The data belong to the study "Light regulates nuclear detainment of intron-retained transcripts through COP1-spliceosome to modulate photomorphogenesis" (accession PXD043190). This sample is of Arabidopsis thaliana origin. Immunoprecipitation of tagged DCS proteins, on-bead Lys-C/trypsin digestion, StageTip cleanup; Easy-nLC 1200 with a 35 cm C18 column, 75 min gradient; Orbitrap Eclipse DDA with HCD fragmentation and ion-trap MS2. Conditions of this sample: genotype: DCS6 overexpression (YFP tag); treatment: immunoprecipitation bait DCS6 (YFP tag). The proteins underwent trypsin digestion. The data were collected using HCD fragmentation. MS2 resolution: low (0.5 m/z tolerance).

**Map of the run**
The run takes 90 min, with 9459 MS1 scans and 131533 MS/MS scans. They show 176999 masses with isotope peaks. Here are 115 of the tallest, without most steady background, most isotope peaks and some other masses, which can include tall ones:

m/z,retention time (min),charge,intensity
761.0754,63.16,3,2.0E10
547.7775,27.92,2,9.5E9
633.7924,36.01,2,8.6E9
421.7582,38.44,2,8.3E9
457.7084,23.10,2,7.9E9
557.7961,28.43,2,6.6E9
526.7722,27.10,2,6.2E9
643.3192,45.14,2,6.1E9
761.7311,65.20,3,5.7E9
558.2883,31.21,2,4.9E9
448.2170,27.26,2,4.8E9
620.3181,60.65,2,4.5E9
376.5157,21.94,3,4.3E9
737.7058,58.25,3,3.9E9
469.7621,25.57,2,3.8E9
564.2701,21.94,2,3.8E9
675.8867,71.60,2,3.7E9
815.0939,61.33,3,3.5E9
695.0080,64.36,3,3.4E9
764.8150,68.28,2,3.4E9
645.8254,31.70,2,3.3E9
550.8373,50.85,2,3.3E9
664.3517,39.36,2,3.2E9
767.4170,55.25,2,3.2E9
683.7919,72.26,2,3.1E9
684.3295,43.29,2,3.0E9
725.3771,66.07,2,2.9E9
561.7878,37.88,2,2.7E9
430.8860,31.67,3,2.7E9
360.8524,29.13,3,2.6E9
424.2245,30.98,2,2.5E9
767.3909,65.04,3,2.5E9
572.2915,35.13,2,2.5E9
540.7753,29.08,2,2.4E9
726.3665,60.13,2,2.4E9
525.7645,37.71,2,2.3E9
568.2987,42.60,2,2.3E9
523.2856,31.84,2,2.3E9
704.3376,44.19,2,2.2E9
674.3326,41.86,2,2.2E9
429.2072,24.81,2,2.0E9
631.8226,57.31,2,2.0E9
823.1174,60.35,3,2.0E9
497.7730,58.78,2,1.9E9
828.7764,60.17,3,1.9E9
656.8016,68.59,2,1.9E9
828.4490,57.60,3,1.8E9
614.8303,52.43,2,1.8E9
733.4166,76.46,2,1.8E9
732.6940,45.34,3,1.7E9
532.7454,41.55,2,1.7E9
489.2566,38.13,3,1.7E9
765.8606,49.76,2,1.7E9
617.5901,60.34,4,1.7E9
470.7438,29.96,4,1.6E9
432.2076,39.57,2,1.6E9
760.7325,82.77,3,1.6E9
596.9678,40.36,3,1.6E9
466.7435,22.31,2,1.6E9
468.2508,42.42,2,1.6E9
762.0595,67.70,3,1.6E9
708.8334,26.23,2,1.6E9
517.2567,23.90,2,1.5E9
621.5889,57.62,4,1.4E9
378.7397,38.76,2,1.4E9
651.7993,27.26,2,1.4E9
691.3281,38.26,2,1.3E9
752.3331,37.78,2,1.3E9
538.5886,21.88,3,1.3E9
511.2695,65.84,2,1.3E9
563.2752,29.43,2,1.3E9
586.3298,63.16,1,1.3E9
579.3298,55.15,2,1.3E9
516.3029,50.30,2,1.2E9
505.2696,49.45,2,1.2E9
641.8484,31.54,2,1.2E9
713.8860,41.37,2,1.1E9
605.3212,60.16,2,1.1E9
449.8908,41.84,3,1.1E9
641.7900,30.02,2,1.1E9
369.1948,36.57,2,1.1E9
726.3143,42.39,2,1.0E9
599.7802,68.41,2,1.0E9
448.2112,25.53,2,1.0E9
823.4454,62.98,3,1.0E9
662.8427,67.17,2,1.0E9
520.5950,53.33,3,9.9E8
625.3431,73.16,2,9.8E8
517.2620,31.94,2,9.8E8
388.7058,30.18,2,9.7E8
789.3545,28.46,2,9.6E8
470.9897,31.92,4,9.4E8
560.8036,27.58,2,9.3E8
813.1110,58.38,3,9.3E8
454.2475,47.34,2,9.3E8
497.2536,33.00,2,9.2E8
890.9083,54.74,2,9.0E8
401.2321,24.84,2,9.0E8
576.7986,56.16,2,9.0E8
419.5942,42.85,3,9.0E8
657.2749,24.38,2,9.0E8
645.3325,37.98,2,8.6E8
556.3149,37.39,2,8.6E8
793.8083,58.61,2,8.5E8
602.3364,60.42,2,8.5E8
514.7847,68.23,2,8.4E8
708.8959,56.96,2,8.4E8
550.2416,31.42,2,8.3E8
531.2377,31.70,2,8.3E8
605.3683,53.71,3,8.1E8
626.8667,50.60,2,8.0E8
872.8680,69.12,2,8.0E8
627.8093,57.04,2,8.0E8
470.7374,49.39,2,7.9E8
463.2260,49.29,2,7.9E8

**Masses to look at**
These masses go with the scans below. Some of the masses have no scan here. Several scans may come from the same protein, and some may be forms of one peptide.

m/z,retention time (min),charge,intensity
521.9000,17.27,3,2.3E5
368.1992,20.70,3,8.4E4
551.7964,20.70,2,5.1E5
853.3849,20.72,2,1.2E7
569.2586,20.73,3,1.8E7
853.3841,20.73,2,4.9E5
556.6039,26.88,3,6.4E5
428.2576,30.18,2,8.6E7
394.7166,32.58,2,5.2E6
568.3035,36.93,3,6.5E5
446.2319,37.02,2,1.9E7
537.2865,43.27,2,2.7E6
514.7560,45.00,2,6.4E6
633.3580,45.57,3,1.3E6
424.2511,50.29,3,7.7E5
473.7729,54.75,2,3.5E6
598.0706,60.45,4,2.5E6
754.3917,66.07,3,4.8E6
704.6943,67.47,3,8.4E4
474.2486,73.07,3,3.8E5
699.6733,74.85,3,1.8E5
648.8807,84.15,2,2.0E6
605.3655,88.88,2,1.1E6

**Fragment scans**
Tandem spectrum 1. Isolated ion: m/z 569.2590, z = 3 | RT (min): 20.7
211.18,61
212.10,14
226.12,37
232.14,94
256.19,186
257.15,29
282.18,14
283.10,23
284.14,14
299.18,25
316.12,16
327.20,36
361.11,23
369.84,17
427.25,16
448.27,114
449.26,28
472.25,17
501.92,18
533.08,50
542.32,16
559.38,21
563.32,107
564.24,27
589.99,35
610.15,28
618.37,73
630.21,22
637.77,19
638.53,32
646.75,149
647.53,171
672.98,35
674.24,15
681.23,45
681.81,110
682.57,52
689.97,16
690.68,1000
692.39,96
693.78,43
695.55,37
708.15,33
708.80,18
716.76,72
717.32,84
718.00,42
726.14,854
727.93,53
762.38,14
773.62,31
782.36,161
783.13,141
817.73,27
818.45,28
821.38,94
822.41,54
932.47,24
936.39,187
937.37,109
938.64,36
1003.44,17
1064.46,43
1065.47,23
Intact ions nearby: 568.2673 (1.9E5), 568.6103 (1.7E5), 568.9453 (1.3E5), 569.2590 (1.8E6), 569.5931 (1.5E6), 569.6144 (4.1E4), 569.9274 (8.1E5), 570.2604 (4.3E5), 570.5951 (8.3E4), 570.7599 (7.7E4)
Possible identities:
- AALASGGNKDEEDSEGR (prob. 99%)
Fragment ions:
- 232.14: y2
- 256.19: b3
- 327.20: b4
- 361.11: y3
- 448.27: y4
- 449.26: y4 13C
- 563.32: y5
- 564.24: y5 13C
- 589.99: y10²⁺
- 618.37: y11²⁺
- 646.75: y12²⁺
- 690.68: y13²⁺
- 692.39: y6
- 726.14: y14²⁺
- 782.36: y15²⁺
- 821.38: y7
- 822.41: y7 13C
- 936.39: y8
- 937.37: y8 13C
- 1064.46: y9
- 1065.47: y9 13C

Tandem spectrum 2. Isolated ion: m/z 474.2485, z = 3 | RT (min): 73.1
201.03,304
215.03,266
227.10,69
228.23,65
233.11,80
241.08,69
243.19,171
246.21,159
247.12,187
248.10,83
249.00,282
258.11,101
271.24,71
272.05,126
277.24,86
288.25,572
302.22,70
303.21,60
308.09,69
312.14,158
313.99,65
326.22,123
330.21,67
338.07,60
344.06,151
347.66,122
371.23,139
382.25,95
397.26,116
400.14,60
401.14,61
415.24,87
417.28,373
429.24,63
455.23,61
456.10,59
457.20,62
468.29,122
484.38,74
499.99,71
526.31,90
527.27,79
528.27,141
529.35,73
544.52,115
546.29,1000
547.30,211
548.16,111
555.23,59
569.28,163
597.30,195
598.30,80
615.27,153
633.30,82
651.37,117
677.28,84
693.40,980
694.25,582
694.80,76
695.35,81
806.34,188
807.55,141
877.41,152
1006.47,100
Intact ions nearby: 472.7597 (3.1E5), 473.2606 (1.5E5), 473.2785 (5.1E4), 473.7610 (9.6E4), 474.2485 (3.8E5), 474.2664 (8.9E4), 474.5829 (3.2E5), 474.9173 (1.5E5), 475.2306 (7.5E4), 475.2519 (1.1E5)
Possible identities:
- TLEAEALFEELR (prob. 99%)
Fragment ions:
- 215.03: b2
- 271.24: y2-NH3
- 288.25: y2
- 308.09: b6²⁺
- 326.22: b3-H2O
- 344.06: b3
- 397.26: b4-H2O
- 400.14: y3-NH3
- 415.24: b4
- 417.28: y3
- 429.24: b8-H2O²⁺
- 468.29: p-H2O³⁺
- 526.31: b5-H2O
- 528.27: y4-H2O
- 546.29: y4
- 547.30: y4 13C
- 597.30: b6-H2O
- 598.30: b6-H2O 13C
- 615.27: b6
- 693.40: y5
- 694.25: y5 13C
- 806.34: y6
- 877.41: y7
- 1006.47: y8

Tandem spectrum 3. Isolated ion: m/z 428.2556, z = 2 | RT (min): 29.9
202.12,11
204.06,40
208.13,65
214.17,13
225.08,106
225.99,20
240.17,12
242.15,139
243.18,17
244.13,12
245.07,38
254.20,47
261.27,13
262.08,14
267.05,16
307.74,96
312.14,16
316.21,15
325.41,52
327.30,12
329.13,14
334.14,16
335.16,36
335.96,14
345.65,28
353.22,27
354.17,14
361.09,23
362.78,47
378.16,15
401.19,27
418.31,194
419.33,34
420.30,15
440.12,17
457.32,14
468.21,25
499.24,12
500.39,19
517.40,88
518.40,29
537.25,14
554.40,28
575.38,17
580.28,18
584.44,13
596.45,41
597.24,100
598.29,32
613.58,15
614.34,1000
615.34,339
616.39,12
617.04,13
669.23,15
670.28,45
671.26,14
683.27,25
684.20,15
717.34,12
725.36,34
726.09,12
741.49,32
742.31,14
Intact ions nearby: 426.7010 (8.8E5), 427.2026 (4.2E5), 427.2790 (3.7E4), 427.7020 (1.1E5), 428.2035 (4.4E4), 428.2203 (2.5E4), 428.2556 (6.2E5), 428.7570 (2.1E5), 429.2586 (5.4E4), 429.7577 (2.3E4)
Possible identities:
- LQPVGVSR (prob. 99%)
Fragment ions:
- 225.08: b2-NH3
- 242.15: b2
- 245.07: y2-NH3
- 307.74: y6²⁺
- 361.09: y3
- 401.19: y4-NH3
- 418.31: y4
- 517.40: y5
- 518.40: y5 13C
- 596.45: y6-H2O
- 597.24: y6-NH3
- 598.29: y6-NH3 13C
- 614.34: y6
- 615.34: y6 13C
- 725.36: y7-NH3

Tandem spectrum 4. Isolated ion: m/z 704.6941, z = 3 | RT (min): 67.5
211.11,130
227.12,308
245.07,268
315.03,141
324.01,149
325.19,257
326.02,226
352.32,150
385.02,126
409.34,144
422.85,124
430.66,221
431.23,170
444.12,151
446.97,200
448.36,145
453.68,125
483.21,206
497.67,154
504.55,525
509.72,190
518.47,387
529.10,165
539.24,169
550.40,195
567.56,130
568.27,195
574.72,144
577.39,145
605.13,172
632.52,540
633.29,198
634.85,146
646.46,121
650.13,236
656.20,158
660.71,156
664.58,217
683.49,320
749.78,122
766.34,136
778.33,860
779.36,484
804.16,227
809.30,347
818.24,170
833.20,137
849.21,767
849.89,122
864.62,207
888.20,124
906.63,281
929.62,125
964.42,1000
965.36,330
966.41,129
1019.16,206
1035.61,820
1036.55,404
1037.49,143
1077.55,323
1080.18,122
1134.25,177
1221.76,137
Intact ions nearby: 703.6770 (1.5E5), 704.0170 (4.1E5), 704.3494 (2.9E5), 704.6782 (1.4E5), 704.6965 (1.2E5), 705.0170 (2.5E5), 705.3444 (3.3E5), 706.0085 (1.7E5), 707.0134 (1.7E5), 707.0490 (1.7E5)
Possible identities:
- PELKPILDEIDAGGPSAMMK (prob. 90%)
Fragment ions:
- 227.12: b2
- 409.34: y3
- 483.21: y10²⁺
- 518.47: b9²⁺
- 539.24: y11²⁺
- 574.72: b10²⁺
- 632.52: b11²⁺
- 778.33: y8
- 779.36: y8 13C
- 906.63: b8
- 964.42: y10
- 965.36: y10 13C
- 1035.61: b9
- 1036.55: b9 13C
- 1077.55: y11

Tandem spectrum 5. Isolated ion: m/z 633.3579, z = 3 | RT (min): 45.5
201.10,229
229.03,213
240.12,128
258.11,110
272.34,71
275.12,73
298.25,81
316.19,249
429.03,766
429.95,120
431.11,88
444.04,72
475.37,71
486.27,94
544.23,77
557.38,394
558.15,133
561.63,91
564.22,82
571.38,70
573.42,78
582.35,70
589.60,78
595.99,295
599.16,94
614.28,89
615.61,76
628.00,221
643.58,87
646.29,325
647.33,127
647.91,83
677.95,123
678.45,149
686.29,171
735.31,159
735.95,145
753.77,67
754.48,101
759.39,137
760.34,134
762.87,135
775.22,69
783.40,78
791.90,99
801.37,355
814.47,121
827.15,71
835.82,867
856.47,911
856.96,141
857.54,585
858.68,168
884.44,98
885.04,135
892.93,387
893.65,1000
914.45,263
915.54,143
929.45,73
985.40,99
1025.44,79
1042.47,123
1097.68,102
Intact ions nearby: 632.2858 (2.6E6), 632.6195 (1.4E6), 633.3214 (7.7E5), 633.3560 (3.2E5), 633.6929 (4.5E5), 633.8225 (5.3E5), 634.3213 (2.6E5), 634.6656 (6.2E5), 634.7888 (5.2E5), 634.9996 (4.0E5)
Possible identities:
- IDSLDKELKPLGNTVQK (prob. 99%)
Fragment ions:
- 201.10: a2
- 229.03: b2
- 258.11: y2-NH3
- 275.12: y2
- 316.19: b3
- 429.03: y8²⁺
- 544.23: b5
- 557.38: y15³⁺
- 571.38: y5-H2O
- 614.28: y11²⁺
- 646.29: y6
- 647.33: y6 13C
- 677.95: y12²⁺
- 735.31: y13²⁺
- 759.39: y7
- 762.87: b14²⁺
- 791.90: y14²⁺
- 801.37: b7
- 835.82: y15²⁺
- 856.47: y8
- 892.93: y16²⁺
- 914.45: b8
- 915.54: b8 13C
- 1025.44: b9-NH3
- 1042.47: b9
- 1097.68: y10

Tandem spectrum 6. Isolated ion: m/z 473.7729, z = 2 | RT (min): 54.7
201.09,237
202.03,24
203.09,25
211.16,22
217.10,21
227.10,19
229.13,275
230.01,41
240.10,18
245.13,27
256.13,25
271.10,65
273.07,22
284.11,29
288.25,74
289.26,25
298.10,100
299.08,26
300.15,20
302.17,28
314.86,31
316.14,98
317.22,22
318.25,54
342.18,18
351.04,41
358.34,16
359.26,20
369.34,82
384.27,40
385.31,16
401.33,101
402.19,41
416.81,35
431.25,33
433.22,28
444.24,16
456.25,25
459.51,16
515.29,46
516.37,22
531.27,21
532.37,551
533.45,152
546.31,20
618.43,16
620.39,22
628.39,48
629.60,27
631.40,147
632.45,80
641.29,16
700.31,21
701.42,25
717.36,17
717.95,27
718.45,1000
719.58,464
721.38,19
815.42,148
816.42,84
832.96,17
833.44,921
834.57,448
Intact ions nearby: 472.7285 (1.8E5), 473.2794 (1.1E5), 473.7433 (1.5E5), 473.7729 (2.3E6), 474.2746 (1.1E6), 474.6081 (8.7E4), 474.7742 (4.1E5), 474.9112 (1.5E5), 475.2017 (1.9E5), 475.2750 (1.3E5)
Possible identities:
- IDSVMLLR (prob. 99%)
Fragment ions:
- 201.09: a2
- 211.16: b2-H2O
- 229.13: b2
- 298.10: b3-H2O
- 316.14: b3
- 384.27: y3-NH3
- 401.33: y3
- 515.29: y4-NH3
- 516.37: y4-NH3 13C
- 532.37: y4
- 533.45: y4 13C
- 546.31: b5
- 631.40: y5
- 632.45: y5 13C
- 701.42: y6-NH3
- 718.45: y6
- 719.58: y6 13C
- 815.42: y7-H2O
- 833.44: y7
- 834.57: y7 13C

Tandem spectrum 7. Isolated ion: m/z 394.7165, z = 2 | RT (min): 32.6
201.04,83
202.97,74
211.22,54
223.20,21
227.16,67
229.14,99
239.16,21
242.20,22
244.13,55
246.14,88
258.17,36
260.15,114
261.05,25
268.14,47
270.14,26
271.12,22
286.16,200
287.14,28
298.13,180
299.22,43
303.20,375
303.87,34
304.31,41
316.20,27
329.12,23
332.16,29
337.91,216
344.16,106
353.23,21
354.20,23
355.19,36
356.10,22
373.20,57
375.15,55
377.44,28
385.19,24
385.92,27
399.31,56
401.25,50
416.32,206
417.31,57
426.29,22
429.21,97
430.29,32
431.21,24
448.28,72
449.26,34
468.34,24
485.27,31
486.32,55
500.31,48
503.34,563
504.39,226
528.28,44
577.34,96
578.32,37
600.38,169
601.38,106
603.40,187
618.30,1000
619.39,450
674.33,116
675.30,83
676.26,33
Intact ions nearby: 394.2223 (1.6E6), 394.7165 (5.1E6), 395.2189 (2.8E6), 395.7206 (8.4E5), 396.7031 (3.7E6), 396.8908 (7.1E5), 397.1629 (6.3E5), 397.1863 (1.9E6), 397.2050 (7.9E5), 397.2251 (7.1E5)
Possible identities:
- GLDSLGAR (prob. 99%)
Fragment ions:
- 229.14: y2-NH3
- 246.14: y2
- 258.17: a3
- 268.14: b3-H2O
- 286.16: b3
- 303.20: y3
- 355.19: b4-H2O
- 373.20: b4
- 416.32: y4
- 417.31: y4 13C
- 468.34: b5-H2O
- 485.27: y5-H2O
- 503.34: y5
- 504.39: y5 13C
- 600.38: y6-H2O
- 618.30: y6
- 619.39: y6 13C

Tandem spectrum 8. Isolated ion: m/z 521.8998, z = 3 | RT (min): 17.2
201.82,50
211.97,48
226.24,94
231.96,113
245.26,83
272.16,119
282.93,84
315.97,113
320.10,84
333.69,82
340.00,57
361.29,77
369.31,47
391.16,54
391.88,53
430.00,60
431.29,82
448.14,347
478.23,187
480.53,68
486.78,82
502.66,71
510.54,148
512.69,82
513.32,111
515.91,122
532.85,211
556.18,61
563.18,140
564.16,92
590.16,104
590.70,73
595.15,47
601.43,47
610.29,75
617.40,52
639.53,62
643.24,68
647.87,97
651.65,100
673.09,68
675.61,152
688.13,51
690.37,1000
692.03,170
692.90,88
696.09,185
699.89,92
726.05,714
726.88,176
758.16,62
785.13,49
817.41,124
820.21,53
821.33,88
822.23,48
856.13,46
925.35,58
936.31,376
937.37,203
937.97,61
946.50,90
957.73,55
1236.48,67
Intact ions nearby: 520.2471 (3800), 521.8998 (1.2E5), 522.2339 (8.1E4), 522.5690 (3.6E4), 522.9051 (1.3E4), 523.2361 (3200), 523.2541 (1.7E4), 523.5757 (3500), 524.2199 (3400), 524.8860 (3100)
Against scan 1, the neutral mass is about 142.08 Da lighter. The peaks in common include that scan's y2, y4, y5, y7, y8, y10²⁺, y13²⁺ and y14²⁺.
Possible identities:
- LASGGNKDEEDSEGR (prob. 99%)
Fragment ions:
- 231.96: y2
- 272.16: b3
- 448.14: y4
- 515.91: p-H2O³⁺
- 532.85: y9²⁺
- 563.18: y5
- 590.16: y10²⁺
- 610.29: b7-H2O
- 690.37: y13²⁺
- 726.05: y14²⁺
- 821.33: y7
- 822.23: y7 13C
- 936.31: y8
- 937.37: y8 13C

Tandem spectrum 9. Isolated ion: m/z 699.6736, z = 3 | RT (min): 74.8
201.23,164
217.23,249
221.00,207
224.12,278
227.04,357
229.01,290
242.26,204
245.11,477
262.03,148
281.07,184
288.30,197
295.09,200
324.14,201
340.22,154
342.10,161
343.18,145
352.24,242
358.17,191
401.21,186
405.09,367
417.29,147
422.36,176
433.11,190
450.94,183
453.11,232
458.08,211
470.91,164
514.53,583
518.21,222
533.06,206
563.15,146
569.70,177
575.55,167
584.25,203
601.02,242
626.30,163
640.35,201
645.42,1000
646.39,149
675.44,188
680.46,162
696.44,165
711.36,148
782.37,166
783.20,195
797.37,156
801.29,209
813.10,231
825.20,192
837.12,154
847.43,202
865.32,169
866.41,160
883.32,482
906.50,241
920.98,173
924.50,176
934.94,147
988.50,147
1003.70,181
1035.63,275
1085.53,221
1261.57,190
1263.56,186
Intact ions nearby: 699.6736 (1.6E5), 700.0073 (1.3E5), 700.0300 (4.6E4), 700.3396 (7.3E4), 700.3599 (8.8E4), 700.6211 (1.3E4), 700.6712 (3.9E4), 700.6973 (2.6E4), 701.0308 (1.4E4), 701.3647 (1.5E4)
Possible identities:
- EDPELKPILDEIDAGGPSAM (prob. 99%)
Fragment ions:
- 221.00: y2
- 227.04: b2-H2O
- 245.11: b2
- 324.14: b3-H2O
- 342.10: b3
- 405.09: y4
- 453.11: b4-H2O
- 518.21: b9²⁺
- 584.25: b5
- 640.35: b11²⁺
- 1035.63: b9

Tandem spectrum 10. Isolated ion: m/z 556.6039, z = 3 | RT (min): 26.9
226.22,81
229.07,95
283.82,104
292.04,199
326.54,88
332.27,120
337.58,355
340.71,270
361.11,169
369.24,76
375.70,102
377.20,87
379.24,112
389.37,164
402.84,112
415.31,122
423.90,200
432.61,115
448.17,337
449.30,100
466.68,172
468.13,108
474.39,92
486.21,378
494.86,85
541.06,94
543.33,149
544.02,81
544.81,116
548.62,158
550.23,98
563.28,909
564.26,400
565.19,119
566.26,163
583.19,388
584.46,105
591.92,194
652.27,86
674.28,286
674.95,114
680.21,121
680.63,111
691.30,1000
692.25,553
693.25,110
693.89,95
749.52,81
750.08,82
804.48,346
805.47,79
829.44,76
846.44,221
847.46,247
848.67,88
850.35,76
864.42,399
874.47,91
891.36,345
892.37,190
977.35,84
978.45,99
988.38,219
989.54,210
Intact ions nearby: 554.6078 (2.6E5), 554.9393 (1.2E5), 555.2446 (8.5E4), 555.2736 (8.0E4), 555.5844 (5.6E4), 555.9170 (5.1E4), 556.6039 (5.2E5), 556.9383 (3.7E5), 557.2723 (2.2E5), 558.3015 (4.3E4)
Possible identities:
- NNKEPPPSIQDASDR (prob. 99%)
Fragment ions:
- 229.07: b2
- 340.71: b6²⁺
- 377.20: y3
- 389.37: b7²⁺
- 402.84: y7²⁺
- 432.61: b8²⁺
- 448.17: y4
- 449.30: y4 13C
- 486.21: b4
- 494.86: y9²⁺
- 543.33: y10²⁺
- 563.28: y5
- 564.26: y5 13C
- 566.26: b5-NH3
- 583.19: b5
- 591.92: y11²⁺
- 674.28: y6-NH3
- 691.30: y6
- 692.25: y6 13C
- 804.48: y7
- 805.47: y7 13C
- 864.42: b8
- 891.36: y8
- 892.37: y8 13C
- 988.38: y9

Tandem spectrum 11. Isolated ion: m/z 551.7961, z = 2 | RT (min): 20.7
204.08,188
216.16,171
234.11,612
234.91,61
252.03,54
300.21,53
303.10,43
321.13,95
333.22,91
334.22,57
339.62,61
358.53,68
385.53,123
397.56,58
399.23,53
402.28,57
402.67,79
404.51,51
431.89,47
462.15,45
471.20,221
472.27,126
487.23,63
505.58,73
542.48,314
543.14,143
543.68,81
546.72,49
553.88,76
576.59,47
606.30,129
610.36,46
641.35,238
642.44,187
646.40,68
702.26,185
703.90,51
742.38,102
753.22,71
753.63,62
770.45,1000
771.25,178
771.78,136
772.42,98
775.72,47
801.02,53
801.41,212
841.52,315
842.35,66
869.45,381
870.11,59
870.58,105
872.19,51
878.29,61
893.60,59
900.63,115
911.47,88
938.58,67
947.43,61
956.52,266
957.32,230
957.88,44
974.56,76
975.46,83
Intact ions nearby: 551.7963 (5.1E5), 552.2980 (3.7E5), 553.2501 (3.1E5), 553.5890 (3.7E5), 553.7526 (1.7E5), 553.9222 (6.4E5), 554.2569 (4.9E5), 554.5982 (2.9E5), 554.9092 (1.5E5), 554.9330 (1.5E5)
Possible identities:
- RAAGDAVEVSK (prob. 99%)
Fragment ions:
- 216.16: y2-H2O
- 234.11: y2
- 321.13: b7²⁺
- 333.22: y3
- 402.67: y8²⁺
- 462.15: y4
- 471.20: b5
- 641.35: b7
- 742.38: a8
- 770.45: b8
- 869.45: b9
- 938.58: b10-H2O
- 956.52: b10

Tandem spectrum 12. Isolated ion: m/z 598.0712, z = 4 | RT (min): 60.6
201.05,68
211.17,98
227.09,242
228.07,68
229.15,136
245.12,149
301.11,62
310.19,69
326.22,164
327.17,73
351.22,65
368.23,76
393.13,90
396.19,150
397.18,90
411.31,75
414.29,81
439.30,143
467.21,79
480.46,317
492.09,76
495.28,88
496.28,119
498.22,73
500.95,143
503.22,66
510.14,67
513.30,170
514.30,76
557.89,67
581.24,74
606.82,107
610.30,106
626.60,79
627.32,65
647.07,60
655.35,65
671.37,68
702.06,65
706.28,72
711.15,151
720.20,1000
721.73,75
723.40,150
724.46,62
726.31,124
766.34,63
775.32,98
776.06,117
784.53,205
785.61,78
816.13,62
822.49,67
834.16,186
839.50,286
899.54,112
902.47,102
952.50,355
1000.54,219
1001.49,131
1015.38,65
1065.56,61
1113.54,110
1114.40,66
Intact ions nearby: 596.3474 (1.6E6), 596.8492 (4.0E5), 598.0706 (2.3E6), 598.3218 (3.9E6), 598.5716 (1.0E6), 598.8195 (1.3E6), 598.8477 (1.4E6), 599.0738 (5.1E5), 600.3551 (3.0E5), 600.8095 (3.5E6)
Possible identities:
- ENGLVPIVEPEVLTDGSHDIKK (prob. 99%)
Fragment ions:
- 227.09: b2-NH3
- 301.11: b3
- 396.19: b4-H2O
- 414.29: b4
- 480.46: y13³⁺
- 495.28: b5-H2O
- 496.28: b5-NH3
- 500.95: y9²⁺
- 503.22: y4
- 513.30: b5
- 514.30: b5 13C
- 606.82: y11²⁺
- 610.30: b6
- 671.37: y12²⁺
- 720.20: y13²⁺
- 723.40: b7
- 724.46: b7 13C
- 784.53: y7 or y14²⁺
- 822.49: b8
- 834.16: y15²⁺
- 899.54: y8
- 1000.54: y9
- 1113.54: y10
- 1114.40: y10 13C

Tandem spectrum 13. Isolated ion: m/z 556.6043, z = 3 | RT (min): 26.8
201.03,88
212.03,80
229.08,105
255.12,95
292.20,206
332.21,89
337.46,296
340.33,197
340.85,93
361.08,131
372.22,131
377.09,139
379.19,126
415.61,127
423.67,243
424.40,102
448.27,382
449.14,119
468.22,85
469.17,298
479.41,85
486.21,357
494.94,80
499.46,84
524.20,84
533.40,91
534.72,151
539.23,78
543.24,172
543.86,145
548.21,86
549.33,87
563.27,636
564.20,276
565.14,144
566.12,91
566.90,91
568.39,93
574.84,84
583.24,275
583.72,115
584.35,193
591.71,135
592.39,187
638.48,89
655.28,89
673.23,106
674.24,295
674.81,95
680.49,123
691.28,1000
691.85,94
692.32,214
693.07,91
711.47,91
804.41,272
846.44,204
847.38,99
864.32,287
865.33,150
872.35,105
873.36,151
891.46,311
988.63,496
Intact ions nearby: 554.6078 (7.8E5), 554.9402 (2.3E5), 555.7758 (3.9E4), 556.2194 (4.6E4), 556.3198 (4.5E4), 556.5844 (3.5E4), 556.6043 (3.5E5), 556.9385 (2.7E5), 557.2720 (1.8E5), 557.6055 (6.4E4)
The same precursor as scan 10 and at about the same time. Recurring here: that scan's y4, y5, y6, y7, y8, y9, y9²⁺ and y10²⁺.
Possible identities:
- NNKEPPPSIQDASDR (prob. 99%)
Fragment ions:
- 212.03: b2-NH3
- 229.08: b2
- 292.20: b5²⁺
- 340.85: b6²⁺
- 377.09: y3
- 448.27: y4
- 449.14: y4 13C
- 468.22: b4-H2O
- 486.21: b4
- 494.94: y9²⁺
- 543.24: y10²⁺
- 563.27: y5
- 564.20: y5 13C
- 583.24: b5
- 691.28: y6
- 804.41: y7
- 846.44: b8-H2O
- 847.38: b8-H2O 13C
- 891.46: y8
- 988.63: y9

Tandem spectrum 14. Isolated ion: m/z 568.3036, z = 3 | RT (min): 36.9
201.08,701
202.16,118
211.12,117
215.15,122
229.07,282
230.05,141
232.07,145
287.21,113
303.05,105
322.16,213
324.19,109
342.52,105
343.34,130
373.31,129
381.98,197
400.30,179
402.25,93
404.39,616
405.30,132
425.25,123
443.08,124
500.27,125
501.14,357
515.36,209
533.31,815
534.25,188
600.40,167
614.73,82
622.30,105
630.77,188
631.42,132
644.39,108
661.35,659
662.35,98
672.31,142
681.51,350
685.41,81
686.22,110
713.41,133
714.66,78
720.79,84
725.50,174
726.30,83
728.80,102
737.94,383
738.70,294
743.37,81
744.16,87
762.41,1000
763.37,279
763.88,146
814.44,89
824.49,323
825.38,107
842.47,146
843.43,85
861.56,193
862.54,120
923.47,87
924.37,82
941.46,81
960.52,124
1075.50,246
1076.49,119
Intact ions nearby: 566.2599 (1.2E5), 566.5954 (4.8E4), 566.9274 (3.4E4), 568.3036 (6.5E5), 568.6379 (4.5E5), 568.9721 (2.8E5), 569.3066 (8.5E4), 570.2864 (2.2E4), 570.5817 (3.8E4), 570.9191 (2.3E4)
Possible identities: none found

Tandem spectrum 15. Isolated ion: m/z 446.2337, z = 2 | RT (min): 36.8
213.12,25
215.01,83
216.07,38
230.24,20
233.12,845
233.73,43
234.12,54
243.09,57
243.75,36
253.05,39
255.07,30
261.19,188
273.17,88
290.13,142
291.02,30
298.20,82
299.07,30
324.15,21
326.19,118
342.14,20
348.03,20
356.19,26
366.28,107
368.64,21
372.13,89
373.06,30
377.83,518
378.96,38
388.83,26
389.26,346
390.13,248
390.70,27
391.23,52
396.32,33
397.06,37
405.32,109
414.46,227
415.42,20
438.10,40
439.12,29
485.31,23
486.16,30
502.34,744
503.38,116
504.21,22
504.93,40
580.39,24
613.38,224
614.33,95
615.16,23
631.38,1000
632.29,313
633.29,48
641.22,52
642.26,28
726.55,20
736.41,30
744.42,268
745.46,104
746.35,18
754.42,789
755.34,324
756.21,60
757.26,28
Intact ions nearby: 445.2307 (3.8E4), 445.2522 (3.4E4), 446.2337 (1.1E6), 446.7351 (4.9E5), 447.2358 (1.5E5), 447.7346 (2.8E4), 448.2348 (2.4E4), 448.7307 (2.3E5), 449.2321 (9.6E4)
Possible identities:
- M(ox)LEIVDR (prob. 85%)
- MEKLENK (prob. 10%)
The evidence is split between these peptides.
Fragment ions for the leading candidate:
- 233.12: a2
- 261.19: b2
- 273.17: y2-NH3
- 290.13: y2
- 372.13: b3-H2O or y3-NH3
- 389.26: y3
- 502.34: y4
- 613.38: y5-H2O
- 631.38: y5
- 632.29: y5 13C
- 744.42: y6
- 745.46: y6 13C

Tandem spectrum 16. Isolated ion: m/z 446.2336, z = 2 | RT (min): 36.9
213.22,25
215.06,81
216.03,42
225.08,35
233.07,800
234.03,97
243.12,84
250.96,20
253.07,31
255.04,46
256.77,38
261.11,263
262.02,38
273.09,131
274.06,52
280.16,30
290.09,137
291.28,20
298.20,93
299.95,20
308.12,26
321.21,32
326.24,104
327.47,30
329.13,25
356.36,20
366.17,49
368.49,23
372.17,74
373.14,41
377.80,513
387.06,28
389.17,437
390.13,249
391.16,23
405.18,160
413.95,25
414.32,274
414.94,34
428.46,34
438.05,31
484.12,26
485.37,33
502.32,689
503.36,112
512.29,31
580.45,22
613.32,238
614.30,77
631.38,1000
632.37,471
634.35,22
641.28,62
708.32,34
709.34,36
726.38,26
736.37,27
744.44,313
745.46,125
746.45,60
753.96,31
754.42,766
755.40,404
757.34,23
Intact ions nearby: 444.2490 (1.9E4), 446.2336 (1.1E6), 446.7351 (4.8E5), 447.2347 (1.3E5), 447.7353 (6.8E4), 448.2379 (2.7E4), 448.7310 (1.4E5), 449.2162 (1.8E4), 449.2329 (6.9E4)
Same precursor as scan 15 and at about the same time. Shared peaks include scan 15's b2, y2, y3, y4, y5 and y6.
Possible identities:
- M(ox)LEIVDR (prob. 85%)
- MEKLENK (prob. 10%)
The evidence is split between these peptides.
Fragment ions for the leading candidate:
- 233.07: a2
- 243.12: b2-H2O
- 261.11: b2
- 273.09: y2-NH3
- 290.09: y2
- 389.17: y3
- 390.13: b3
- 391.16: b3 13C
- 502.32: y4
- 503.36: y4 13C
- 613.32: y5-H2O
- 631.38: y5
- 632.37: y5 13C
- 726.38: y6-H2O
- 744.44: y6
- 745.46: y6 13C

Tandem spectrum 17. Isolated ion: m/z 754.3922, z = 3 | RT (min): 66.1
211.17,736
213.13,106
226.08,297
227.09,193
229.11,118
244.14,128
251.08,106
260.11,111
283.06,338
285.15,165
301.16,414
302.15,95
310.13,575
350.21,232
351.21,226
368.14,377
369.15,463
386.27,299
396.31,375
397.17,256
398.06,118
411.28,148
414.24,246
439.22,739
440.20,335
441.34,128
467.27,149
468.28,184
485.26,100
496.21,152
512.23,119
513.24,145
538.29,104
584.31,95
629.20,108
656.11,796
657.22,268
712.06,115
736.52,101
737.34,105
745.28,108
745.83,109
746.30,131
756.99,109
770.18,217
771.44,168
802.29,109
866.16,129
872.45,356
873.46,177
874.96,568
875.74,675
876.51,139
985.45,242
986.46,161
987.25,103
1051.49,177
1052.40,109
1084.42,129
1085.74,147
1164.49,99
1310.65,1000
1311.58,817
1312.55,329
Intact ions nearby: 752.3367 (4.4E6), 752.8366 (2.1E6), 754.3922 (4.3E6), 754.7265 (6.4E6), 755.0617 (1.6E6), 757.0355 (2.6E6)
Relative to scan 12, the neutral mass is about 128.10 Da lighter. Recurring here: scan 12's b3, b4 and b5. Shifted by that mass, divided by the ion's charge: scan 12's y8 to 771.44 (y7 here), y9 to 872.45 (y8 here), y10 to 985.45 (y9 here), y13²⁺ to 656.11 (y12²⁺ here), y15²⁺ to 770.18 (y14²⁺ here).
Possible identities:
- ENGLVPIVEPEVLTDGSHDIK (prob. 99%)
Fragment ions:
- 226.08: b2-H2O
- 244.14: b2
- 260.11: y2
- 283.06: b3-H2O
- 301.16: b3
- 386.27: a4 or y7²⁺
- 414.24: b4
- 485.26: a5
- 496.21: b5-NH3
- 512.23: y4
- 513.24: b5
- 656.11: y12²⁺
- 745.83: b14²⁺
- 770.18: y14²⁺
- 771.44: y7
- 872.45: y8
- 873.46: y8 13C
- 874.96: y16²⁺
- 875.74: b17²⁺
- 985.45: y9
- 986.46: y9 13C
- 1310.65: y12
- 1311.58: y12 13C

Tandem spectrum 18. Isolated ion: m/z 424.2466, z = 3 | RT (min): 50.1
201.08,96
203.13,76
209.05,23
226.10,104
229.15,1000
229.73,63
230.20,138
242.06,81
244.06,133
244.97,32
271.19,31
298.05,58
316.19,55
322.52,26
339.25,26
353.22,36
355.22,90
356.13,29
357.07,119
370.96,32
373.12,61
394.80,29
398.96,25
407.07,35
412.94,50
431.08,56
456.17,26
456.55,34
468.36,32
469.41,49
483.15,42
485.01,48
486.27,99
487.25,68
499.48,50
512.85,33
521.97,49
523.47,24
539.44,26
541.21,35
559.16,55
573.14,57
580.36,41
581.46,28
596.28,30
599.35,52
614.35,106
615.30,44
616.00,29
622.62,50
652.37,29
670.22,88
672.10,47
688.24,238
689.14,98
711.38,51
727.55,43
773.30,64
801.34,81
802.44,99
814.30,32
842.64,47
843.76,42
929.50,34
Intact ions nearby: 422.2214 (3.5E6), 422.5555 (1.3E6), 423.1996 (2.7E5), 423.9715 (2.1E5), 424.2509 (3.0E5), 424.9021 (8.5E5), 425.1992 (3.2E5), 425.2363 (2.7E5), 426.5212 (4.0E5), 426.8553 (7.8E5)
Possible identities:
- IDSLDKELKPL (prob. 99%)
Fragment ions:
- 201.08: a2
- 229.15: y2 or b2
- 316.19: b3
- 339.25: y3-H2O
- 355.22: y6-H2O²⁺
- 599.35: y5
- 727.55: y6
- 801.34: b7

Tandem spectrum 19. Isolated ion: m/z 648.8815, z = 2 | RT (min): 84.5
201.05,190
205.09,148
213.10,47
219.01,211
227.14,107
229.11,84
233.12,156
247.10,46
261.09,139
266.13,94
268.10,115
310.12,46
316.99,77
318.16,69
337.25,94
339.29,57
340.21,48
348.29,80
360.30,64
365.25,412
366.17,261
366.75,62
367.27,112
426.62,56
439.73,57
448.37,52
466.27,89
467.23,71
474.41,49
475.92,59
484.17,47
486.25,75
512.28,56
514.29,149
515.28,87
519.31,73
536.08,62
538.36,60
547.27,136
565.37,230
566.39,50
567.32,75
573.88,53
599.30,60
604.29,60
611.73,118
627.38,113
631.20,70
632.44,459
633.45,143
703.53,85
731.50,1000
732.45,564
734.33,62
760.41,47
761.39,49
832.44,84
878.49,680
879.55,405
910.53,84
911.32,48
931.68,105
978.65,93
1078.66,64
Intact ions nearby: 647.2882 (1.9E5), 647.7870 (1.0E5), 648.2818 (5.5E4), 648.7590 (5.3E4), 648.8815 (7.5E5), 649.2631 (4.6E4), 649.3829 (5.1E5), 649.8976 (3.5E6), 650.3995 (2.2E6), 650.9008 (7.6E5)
Possible identities:
- TVPPAVPGIVFLS (prob. 99%)
Fragment ions:
- 201.05: b2
- 219.01: y2
- 348.29: y3-H2O
- 466.27: b5
- 547.27: b6-H2O
- 565.37: b6
- 566.39: b6 13C
- 732.45: y7
- 832.44: b9
- 931.68: b10

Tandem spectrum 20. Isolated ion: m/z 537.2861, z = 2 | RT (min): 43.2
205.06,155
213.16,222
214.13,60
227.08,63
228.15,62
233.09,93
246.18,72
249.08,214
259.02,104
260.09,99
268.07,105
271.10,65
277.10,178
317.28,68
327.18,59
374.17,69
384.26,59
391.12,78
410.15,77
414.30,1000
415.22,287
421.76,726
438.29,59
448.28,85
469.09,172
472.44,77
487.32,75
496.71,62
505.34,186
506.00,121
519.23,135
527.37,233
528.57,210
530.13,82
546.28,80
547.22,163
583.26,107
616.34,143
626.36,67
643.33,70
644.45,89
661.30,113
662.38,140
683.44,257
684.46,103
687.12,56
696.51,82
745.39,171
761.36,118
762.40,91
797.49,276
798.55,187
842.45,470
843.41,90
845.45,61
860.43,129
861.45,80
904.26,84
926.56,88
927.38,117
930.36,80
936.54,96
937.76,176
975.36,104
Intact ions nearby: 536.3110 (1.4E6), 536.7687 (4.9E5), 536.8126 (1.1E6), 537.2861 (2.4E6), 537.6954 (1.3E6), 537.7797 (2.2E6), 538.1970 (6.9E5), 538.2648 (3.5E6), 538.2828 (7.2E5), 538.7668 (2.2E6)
Possible identities:
- M(ox)ENGVIPGIK (prob. 99%)
Fragment ions:
- 249.08: a2
- 259.02: b2-H2O
- 277.10: b2
- 317.28: y3
- 374.17: b3-NH3
- 391.12: b3
- 414.30: y4
- 415.22: y4 13C
- 448.28: b4
- 519.23: a5
- 527.37: y5
- 530.13: b5-NH3
- 547.22: b5
- 626.36: y6
- 643.33: b6-NH3
- 683.44: y7
- 684.46: y7 13C
- 797.49: y8
- 926.56: y9
- 927.38: b9

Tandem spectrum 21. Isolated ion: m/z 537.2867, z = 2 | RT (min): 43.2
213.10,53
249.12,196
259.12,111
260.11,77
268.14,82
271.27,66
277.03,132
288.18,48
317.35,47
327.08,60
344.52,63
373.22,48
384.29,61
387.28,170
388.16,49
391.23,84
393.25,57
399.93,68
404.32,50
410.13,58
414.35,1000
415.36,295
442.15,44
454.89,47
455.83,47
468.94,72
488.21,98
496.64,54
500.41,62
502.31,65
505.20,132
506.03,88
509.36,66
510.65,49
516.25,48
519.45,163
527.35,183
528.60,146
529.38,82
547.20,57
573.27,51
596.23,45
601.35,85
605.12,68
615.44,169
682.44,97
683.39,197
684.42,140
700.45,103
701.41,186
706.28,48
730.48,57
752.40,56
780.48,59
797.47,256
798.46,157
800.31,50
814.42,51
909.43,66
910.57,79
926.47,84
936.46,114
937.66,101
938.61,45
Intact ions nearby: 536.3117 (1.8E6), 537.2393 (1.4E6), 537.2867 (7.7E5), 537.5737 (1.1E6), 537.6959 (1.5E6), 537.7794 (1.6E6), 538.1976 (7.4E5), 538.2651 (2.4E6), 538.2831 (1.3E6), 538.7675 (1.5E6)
Same precursor as scan 20 and at about the same time. Recurring here: scan 20's b3, b5, y3, y4, y5, y7, y8 and y9.
Possible identities:
- M(ox)ENGVIPGIK (prob. 99%)
Fragment ions:
- 249.12: a2
- 259.12: b2-H2O
- 277.03: b2
- 317.35: y3
- 373.22: b3-H2O
- 391.23: b3
- 414.35: y4
- 415.36: y4 13C
- 509.36: y5-H2O
- 527.35: y5
- 528.60: p-H2O²⁺
- 547.20: b5
- 683.39: y7
- 780.48: y8-NH3
- 797.47: y8
- 798.46: y8 13C
- 814.42: b8
- 926.47: y9

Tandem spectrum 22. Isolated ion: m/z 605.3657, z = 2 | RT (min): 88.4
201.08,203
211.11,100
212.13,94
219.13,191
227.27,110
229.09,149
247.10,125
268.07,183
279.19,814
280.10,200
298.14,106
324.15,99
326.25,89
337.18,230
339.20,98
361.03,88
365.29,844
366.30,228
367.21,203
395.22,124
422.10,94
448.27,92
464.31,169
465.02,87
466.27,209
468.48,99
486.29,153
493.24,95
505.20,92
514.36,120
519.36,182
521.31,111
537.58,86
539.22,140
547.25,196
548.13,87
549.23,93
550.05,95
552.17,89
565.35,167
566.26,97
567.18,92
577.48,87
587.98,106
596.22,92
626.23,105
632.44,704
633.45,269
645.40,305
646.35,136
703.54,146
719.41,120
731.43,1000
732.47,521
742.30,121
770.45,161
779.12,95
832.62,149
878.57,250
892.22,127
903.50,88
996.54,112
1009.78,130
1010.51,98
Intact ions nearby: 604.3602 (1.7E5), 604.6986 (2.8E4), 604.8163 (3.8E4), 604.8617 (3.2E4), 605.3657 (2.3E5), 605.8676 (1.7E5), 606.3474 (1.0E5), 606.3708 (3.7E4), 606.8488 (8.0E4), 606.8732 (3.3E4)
Compared with scan 19, this peptide measures about 87.03 Da lighter. Shared peaks include scan 19's b2, b5 and b6. Moved by the same mass: scan 19's y7 to 645.40 (y6 here).
Possible identities:
- TVPPAVPGIVFL (prob. 99%)
Fragment ions:
- 201.08: b2
- 279.19: y2
- 298.14: b3
- 395.22: b4
- 448.27: b5-H2O
- 466.27: b5
- 547.25: b6-H2O
- 548.13: b6-H2O 13C
- 565.35: b6
- 645.40: y6
- 646.35: y6 13C
- 719.41: b8

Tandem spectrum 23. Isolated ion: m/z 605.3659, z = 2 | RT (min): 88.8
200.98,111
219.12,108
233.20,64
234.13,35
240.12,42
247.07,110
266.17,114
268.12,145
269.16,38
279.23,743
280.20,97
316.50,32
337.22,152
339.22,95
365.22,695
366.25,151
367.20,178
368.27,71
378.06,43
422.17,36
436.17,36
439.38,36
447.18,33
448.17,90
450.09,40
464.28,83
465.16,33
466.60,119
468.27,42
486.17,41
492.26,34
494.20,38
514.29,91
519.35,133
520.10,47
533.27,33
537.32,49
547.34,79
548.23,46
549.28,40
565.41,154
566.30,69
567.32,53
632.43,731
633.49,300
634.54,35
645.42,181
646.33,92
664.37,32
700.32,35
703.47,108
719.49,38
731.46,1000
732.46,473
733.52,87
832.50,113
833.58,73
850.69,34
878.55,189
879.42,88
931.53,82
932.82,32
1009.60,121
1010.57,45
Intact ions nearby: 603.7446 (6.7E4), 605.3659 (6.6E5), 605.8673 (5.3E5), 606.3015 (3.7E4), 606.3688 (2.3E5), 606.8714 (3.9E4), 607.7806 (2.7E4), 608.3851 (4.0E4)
The same precursor as scan 22 and at about the same time. Shared peaks include that scan's b6, b8, y2 and y6.
Possible identities:
- TVPPAVPGIVFL (prob. 99%)
Fragment ions:
- 279.23: y2
- 367.20: a4
- 537.32: a6
- 547.34: b6-H2O
- 565.41: b6
- 566.30: b6 13C
- 645.42: y6
- 646.33: y6 13C
- 719.49: b8
- 832.50: b9
- 833.58: b9 13C
- 931.53: b10
- 1009.60: y10
- 1010.57: y10 13C

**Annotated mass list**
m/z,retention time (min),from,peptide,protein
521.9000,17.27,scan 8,LASGGNKDEEDSEGR,AKR2A (or a close relative)
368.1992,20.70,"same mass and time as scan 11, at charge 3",RAAGDAVEVSK,TOM9-2
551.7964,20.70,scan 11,RAAGDAVEVSK,TOM9-2
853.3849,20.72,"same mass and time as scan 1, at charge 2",AALASGGNKDEEDSEGR,AKR2A (or a close relative)
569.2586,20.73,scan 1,AALASGGNKDEEDSEGR,AKR2A (or a close relative)
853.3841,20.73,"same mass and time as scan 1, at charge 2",AALASGGNKDEEDSEGR,AKR2A (or a close relative)
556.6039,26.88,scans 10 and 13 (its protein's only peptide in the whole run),NNKEPPPSIQDASDR,VPS60-2 (rests on one peptide)
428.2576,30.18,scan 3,LQPVGVSR,PPAN
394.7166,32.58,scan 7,GLDSLGAR,FBA5 (or a close relative)
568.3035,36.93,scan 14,unassigned,-
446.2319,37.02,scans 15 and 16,M(ox)LEIVDR,BIG3
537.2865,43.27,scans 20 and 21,M(ox)ENGVIPGIK,FBA5 (or a close relative)
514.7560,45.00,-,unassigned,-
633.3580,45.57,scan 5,IDSLDKELKPLGNTVQK,"1,4-alpha-glucan branching enzyme (A0A7G2F5C1)"
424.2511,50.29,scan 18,IDSLDKELKPL,"1,4-alpha-glucan branching enzyme (A0A7G2F5C1)"
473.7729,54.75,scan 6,IDSVMLLR,CRP1
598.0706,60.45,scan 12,ENGLVPIVEPEVLTDGSHDIKK,FBA5
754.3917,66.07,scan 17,ENGLVPIVEPEVLTDGSHDIK,FBA5
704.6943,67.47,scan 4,PELKPILDEIDAGGPSAMMK,AKR2A
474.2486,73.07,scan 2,TLEAEALFEELR,CRP1
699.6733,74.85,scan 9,EDPELKPILDEIDAGGPSAM,AKR2A
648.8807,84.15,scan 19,TVPPAVPGIVFLS,FBA5
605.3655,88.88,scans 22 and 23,TVPPAVPGIVFL,FBA5

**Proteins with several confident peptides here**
- Scans 1, 4, 8 and 9: 4 peptides of Ankyrin repeat domain-containing protein 2A (AKR2A, Q9SAR5). These scans cover residues 157-178 and 236-252 of its 342 residues. 2 of the peptides could also come from a close relative.
- Scans 2 and 6: 2 peptides of Pentatricopeptide repeat-containing protein At5g42310, chloroplastic (CRP1, Q8L844). These scans cover residues 248-255 and 320-331 of its 709 residues.
- Scans 5 and 18: 2 peptides of 1,4-alpha-glucan branching enzyme (AT9943_LOCUS18239, A0A7G2F5C1). These scans cover residues 655-671 of its 724 residues.
- Scans 7, 12, 17, 19, 20, 21, 22 and 23: 6 peptides of Fructose-bisphosphate aldolase 5, cytosolic (FBA5, O65581). These scans cover residues 94-103, 122-129, 175-196 and 254-266 of its 358 residues. 2 of the peptides could also come from a close relative.